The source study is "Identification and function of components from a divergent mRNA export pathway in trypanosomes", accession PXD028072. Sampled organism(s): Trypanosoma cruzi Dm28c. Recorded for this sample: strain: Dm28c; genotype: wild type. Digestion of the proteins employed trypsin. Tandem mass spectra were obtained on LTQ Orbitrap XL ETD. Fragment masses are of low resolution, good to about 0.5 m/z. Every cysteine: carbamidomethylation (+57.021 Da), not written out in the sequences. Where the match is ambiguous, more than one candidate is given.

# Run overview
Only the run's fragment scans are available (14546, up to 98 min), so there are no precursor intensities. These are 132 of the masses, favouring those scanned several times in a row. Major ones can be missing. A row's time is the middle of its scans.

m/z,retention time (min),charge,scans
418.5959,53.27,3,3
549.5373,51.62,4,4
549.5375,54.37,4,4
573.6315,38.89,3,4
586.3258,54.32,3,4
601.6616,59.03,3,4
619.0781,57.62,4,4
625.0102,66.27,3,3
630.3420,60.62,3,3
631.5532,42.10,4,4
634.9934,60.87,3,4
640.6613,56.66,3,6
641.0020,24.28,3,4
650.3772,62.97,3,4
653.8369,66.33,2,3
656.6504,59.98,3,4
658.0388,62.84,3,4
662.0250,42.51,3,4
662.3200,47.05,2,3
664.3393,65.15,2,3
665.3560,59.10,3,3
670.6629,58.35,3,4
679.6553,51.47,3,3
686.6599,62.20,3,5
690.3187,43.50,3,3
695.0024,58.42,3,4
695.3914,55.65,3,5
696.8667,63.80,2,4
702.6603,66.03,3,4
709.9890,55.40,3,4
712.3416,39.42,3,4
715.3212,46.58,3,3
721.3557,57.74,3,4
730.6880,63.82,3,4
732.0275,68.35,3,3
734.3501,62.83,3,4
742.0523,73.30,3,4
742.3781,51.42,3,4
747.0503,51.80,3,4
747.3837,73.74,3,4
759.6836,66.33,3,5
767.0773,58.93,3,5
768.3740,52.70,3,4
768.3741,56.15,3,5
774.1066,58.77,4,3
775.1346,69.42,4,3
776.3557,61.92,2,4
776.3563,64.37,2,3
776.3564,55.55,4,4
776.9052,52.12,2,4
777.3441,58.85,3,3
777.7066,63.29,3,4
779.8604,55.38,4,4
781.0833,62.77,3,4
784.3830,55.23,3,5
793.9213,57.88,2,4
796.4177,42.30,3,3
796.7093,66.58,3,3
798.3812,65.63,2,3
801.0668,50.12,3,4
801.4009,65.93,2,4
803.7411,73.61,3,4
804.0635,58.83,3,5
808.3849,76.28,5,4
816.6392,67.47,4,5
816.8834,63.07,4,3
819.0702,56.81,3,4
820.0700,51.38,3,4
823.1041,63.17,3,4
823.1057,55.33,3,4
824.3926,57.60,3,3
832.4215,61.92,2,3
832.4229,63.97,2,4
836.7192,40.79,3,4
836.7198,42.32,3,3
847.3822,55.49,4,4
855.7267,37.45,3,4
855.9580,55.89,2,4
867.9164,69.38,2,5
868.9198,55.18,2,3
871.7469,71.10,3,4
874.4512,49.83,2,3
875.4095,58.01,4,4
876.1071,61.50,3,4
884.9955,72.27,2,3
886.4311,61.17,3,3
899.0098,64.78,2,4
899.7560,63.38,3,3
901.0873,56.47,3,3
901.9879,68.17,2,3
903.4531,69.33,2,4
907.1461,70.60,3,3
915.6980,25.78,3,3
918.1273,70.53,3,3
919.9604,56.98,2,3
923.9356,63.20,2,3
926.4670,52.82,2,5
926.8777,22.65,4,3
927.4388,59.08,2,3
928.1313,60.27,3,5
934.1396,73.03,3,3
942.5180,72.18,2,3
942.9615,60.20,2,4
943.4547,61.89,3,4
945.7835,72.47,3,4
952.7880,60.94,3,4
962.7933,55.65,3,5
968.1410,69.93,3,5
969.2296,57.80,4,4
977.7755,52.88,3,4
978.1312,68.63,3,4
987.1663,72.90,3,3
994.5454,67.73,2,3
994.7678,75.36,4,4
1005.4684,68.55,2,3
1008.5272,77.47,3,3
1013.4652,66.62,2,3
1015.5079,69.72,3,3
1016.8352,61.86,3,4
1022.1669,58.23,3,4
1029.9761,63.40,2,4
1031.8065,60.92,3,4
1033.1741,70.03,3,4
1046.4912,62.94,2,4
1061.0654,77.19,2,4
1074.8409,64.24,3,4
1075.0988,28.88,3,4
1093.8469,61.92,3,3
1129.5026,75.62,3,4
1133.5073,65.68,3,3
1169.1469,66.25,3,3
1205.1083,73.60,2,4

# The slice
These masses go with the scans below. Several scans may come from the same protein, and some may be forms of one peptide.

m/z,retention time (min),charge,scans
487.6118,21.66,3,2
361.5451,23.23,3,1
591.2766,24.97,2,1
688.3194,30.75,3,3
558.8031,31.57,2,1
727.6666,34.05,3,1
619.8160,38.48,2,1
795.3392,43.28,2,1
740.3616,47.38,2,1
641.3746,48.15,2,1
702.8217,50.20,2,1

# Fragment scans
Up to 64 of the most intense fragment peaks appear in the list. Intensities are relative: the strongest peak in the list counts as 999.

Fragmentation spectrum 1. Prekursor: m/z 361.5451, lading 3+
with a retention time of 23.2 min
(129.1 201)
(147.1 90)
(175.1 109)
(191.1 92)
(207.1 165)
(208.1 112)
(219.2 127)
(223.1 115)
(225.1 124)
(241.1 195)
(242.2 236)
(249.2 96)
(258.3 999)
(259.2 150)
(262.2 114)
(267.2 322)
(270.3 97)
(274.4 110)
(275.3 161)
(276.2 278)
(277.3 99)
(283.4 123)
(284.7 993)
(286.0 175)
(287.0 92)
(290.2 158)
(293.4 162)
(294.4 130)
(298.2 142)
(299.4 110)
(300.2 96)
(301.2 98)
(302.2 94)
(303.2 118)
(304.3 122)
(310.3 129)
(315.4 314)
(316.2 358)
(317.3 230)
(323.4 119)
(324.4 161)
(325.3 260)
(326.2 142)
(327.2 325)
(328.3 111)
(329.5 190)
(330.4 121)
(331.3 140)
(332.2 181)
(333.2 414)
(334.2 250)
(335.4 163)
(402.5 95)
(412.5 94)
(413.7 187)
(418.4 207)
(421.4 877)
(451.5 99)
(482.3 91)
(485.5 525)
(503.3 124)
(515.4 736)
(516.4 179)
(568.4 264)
Rank 1: LKPNDPASLK
Certainty: near certain, 99%
Source protein: Uncharacterized protein (TCDM_09288, V5AQD0)
Annotated peaks: 147.1 y1, 242.2 b2 or y2-H2O, 258.3 y5(2+), 284.7 b5(2+), 333.2 b6(2+), 412.5 b8(2+) or y8-H2O(2+), 418.4 y4, 421.4 y8(2+), 485.5 y9(2+), 515.4 y5, 516.4 y5 13C, 568.4 b5

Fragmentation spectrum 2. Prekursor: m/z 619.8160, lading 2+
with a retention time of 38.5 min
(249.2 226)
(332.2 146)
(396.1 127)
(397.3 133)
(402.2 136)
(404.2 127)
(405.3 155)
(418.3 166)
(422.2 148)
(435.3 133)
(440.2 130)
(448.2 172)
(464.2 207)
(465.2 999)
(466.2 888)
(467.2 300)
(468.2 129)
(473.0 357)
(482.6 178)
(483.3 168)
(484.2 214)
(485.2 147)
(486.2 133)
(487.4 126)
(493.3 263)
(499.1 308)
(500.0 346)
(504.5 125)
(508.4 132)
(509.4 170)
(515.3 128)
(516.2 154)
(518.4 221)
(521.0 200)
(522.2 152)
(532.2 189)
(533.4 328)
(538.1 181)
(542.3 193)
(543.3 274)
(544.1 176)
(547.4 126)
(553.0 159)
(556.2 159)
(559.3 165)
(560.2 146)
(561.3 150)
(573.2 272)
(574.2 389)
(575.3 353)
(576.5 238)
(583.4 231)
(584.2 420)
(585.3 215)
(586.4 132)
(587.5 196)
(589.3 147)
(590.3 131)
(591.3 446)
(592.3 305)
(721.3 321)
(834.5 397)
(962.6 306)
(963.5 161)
Rank 1: YLQLVEGSSDK
Certainty: toss-up, 45%
Not ruled out: none of these (toss-up, 55%)
Source protein: Nucleoporin (TCDM_01956, V5DP62), if the peptide is right
Annotated peaks: 249.2 a2, 332.2 y3-NH3, 405.3 b3, 493.3 y5, 518.4 b4, 721.3 y7, 834.5 y8, 962.6 y9, 963.5 y9 13C

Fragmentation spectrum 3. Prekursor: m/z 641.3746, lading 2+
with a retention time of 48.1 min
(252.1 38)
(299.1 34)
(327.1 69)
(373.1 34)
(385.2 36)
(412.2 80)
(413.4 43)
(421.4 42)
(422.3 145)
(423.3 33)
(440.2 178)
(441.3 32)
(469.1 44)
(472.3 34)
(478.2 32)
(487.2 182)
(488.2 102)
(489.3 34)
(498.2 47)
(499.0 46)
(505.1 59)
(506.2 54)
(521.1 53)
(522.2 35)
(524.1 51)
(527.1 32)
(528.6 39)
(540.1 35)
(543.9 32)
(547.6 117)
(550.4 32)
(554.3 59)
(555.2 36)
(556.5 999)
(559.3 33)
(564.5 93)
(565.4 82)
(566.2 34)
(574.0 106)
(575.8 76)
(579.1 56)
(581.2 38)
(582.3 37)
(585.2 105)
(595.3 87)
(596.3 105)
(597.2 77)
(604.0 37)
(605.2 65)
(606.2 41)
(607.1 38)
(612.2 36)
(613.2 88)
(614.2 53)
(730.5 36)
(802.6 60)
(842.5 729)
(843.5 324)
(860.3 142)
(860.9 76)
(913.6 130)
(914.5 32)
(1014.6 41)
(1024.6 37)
Rank 1: IGPTAPDASVILK
Certainty: near certain, 98%
Source protein: Nucleoporin (TCDM_01956, V5DP62)
Annotated peaks: 412.2 a5, 422.3 b5-H2O, 423.3 b5-H2O 13C, 440.2 b5, 441.3 b5 13C, 472.3 y4, 547.6 y11-H2O(2+), 556.5 y11(2+), 559.3 y5, 585.2 y12(2+), 842.5 y8, 843.5 y8 13C, 913.6 y9, 914.5 y9 13C, 1014.6 y10

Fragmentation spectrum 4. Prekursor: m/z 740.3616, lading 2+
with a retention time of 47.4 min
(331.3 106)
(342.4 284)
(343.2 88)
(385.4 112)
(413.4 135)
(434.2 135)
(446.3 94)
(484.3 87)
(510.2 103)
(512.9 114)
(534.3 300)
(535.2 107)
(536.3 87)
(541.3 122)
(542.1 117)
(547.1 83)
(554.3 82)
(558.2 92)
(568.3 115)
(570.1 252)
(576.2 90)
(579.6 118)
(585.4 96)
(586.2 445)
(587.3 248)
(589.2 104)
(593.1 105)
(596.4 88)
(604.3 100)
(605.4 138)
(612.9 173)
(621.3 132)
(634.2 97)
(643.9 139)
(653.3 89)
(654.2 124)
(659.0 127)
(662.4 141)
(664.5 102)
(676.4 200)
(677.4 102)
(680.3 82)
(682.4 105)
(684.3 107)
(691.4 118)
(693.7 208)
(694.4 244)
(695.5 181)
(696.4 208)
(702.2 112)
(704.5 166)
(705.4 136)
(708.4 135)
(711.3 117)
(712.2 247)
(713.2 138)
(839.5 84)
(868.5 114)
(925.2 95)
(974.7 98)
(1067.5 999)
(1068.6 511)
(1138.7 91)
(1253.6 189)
Rank 1: LLDAPMYTEDGVR
Certainty: near certain, 99%
Source protein: CHAT domain-containing protein (TCDM_07956, V5D9G5)
Annotated peaks: 331.3 y3, 342.4 b3, 385.4 a4, 413.4 b4, 446.3 y4, 534.3 y9(2+), 570.1 y10(2+), 676.4 y6, 677.4 y6 13C, 839.5 y7, 1067.5 y9, 1068.6 y9 13C, 1138.7 y10, 1253.6 y11

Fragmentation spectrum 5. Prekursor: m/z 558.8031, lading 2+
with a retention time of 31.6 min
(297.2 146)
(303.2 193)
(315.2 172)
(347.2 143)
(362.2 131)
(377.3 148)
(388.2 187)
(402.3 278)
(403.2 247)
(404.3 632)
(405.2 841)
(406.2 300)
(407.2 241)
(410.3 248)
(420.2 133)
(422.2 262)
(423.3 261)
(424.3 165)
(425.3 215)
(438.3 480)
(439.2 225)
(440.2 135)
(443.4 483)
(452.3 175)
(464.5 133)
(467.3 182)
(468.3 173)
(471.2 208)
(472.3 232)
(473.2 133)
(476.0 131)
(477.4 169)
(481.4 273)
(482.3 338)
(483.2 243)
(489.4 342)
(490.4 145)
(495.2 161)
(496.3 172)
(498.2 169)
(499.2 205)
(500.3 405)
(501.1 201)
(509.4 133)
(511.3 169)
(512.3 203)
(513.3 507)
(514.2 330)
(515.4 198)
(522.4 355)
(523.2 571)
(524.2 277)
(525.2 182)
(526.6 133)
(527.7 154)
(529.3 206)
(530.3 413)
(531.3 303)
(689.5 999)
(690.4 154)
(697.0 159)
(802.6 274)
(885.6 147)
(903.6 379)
Rank 1: VNTIEASVAGR
Certainty: near certain, 98%
Source protein: Uncharacterized protein (TCDM_09288, V5AQD0)
Annotated peaks: 297.2 b3-H2O, 303.2 y3, 315.2 b3, 402.3 y4, 410.3 b4-H2O, 452.3 y9(2+), 472.3 y5-NH3, 489.4 y5, 490.4 y5 13C, 509.4 y10(2+), 689.5 y7, 690.4 y7 13C, 802.6 y8, 885.6 b9 or y9-H2O, 903.6 y9

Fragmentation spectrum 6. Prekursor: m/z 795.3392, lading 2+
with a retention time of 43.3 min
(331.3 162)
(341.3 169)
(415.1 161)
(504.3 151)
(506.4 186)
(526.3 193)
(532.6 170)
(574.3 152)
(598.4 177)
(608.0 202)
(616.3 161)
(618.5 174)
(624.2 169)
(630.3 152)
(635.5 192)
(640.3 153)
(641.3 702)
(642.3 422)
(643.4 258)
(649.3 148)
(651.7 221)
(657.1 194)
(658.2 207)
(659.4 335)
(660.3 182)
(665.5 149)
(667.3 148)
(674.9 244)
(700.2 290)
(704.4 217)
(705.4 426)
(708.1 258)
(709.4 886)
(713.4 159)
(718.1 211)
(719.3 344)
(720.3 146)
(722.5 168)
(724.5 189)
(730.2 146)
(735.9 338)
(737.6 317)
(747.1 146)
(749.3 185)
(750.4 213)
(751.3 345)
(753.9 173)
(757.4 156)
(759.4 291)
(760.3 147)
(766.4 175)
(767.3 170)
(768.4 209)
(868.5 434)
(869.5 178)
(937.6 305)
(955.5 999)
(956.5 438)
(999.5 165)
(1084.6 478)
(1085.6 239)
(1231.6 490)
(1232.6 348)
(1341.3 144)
Rank 1: DGSVFESYNEETGR
Certainty: near certain, 99%
Source protein: Nucleoporin (TCDM_01956, V5DP62)
Annotated peaks: 331.3 a4, 341.3 b4-H2O, 506.4 b5, 616.3 y10(2+), 635.5 b6, 704.4 b7-H2O, 705.4 y6, 709.4 y12(2+), 722.5 b7, 868.5 y7, 869.5 y7 13C, 955.5 y8, 956.5 y8 13C, 999.5 b9, 1084.6 y9, 1085.6 y9 13C, 1231.6 y10, 1232.6 y10 13C

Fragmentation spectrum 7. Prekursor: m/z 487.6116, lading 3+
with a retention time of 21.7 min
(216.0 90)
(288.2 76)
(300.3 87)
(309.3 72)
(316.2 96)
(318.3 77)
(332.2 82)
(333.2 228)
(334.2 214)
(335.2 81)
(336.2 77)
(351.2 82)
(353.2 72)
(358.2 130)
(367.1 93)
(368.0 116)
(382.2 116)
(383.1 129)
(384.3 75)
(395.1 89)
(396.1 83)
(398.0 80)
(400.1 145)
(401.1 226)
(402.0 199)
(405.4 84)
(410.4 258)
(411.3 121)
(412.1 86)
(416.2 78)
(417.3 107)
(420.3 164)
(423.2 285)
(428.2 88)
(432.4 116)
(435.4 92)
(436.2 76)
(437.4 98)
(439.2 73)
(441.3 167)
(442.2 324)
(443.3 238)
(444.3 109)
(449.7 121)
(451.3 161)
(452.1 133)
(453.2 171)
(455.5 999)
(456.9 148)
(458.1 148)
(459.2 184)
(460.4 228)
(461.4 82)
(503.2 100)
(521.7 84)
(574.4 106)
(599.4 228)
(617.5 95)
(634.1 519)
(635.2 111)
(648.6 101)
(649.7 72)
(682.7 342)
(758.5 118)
Rank 1: PPPQSQQVLKPNK
Certainty: near certain, 99%
Source protein: Putative AAA ATPase (C4B63_192g3, A0A2V2ULM3)
Annotated peaks: 309.3 b6-H2O(2+), 318.3 b6(2+), 358.2 y3, 382.2 b7(2+), 420.3 b4, 455.5 y12(3+), 599.4 y5, 634.1 y11(2+), 682.7 y12(2+)

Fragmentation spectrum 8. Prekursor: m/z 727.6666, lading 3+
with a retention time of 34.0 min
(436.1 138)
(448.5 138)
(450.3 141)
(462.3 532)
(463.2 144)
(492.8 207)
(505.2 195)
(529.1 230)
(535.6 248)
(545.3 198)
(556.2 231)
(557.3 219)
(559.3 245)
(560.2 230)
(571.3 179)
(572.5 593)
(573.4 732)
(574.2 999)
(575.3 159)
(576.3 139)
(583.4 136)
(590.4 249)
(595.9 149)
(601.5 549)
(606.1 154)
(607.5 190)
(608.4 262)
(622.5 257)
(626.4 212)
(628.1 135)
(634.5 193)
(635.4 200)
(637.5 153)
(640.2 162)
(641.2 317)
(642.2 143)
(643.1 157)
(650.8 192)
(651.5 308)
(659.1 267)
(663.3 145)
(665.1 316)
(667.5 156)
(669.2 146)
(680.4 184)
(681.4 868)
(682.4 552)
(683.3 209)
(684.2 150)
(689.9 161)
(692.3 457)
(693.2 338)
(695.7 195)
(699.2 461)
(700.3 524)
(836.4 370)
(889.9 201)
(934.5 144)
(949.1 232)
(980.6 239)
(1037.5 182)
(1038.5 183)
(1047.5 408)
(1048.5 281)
Rank 1: SPTDVHEVDGPPNDCVSTVR
Certainty: very likely, 90%
Source protein: Poly(A) export protein (TCDM_09440, V5B5G8)
Annotated peaks: 462.3 y4, 463.2 y4 13C, 601.5 y11(2+), 659.1 y12(2+), 836.4 y7, 980.6 b9, 1037.5 b10, 1047.5 y9, 1048.5 y9 13C

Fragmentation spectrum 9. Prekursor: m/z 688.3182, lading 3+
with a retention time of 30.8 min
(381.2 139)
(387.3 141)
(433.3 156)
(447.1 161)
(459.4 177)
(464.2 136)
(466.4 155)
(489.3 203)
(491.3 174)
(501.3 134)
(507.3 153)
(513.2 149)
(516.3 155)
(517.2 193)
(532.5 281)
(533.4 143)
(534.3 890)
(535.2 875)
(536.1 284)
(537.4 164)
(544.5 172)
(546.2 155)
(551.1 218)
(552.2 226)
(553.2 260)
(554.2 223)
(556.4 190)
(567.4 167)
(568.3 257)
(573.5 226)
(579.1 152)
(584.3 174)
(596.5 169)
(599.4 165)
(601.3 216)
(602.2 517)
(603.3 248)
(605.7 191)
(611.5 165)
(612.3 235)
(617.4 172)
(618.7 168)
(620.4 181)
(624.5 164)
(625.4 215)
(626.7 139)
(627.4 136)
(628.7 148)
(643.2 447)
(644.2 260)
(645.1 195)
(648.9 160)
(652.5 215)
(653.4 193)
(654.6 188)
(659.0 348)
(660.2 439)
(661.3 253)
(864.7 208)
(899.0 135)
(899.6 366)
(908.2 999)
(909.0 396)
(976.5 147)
Rank 1: unidentified

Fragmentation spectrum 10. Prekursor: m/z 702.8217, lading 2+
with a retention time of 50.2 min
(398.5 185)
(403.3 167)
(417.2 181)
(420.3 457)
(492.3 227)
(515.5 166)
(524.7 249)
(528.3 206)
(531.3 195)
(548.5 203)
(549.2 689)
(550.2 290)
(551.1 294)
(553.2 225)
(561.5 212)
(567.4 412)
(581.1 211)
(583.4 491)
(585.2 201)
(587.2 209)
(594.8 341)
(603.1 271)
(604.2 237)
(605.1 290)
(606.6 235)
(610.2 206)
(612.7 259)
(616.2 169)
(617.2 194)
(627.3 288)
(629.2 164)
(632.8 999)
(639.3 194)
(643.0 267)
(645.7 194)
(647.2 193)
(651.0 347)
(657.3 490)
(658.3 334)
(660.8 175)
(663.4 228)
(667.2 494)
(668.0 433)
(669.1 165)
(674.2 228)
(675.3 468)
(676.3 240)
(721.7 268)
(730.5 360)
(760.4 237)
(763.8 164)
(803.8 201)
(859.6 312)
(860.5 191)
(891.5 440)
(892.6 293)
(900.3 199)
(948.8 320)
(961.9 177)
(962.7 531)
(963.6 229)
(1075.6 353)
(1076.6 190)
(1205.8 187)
Rank 1: SLETDEFYCLK
Certainty: near certain, 99%
Source protein: CHAT domain-containing protein (TCDM_07956, V5D9G5)
Annotated peaks: 403.3 a4 or y3-NH3, 420.3 y3, 528.3 b5-H2O, 583.4 y4, 657.3 b6-H2O, 675.3 b6, 676.3 b6 13C, 730.5 y5, 859.6 y6, 860.5 y6 13C, 1075.6 y8, 1076.6 y8 13C

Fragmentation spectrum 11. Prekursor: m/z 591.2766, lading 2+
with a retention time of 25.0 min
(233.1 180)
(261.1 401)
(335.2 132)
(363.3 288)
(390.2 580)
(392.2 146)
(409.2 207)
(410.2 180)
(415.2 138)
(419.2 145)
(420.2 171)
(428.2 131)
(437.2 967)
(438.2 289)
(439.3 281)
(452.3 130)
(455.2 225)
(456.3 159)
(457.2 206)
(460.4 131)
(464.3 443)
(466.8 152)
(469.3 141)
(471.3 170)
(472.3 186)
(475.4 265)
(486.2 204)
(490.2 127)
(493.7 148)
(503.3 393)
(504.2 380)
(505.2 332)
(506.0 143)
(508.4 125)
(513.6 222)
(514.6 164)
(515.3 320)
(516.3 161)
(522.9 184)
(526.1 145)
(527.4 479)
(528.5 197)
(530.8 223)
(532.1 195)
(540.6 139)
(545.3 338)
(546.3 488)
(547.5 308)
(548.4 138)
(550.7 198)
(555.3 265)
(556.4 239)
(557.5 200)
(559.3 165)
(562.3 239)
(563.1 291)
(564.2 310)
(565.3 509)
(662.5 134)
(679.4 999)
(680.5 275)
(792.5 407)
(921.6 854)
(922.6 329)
Rank 1: MEEINTTSTR
Certainty: near certain, 99%
Source protein: Uncharacterized protein (TCDM_09288, V5AQD0)
Annotated peaks: 233.1 a2, 261.1 b2, 363.3 y3, 390.2 b3, 464.3 y4, 475.4 a4, 503.3 b4, 565.3 y5, 679.4 y6, 680.5 y6 13C, 792.5 y7, 921.6 y8, 922.6 y8 13C

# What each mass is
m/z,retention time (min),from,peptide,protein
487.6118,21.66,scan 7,PPPQSQQVLKPNK,Putative AAA ATPase (A0A2V2ULM3)
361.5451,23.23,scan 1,LKPNDPASLK,Uncharacterized protein (V5AQD0)
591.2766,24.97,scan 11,MEEINTTSTR,Uncharacterized protein (V5AQD0)
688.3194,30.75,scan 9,not assigned,-
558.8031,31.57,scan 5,VNTIEASVAGR,Uncharacterized protein (V5AQD0)
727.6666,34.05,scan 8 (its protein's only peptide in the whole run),SPTDVHEVDGPPNDCVSTVR,Poly(A) export protein (V5B5G8) (rests on one peptide)
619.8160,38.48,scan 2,YLQLVEGSSDK (only a guess),"Nucleoporin (V5DP62), if the peptide is right"
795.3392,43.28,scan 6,DGSVFESYNEETGR,Nucleoporin (V5DP62)
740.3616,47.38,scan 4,LLDAPMYTEDGVR,CHAT domain-containing protein (V5D9G5)
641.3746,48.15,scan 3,IGPTAPDASVILK,Nucleoporin (V5DP62)
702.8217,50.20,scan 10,SLETDEFYCLK,CHAT domain-containing protein (V5D9G5)

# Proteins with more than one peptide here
- Scans 1, 5 and 11: 3 peptides of Uncharacterized protein (TCDM_09288, V5AQD0). These scans cover residues 36-45, 98-107 and 120-130 of its 345 residues.
- Scans 3 and 6: 2 peptides of Nucleoporin (TCDM_01956, V5DP62). These scans cover residues 267-279 and 448-461 of its 1165 residues. Scan 2 may belong here too.
- Scans 4 and 10: 2 peptides of CHAT domain-containing protein (TCDM_07956, V5D9G5). These scans cover residues 984-996 and 1027-1037 of its 1365 residues.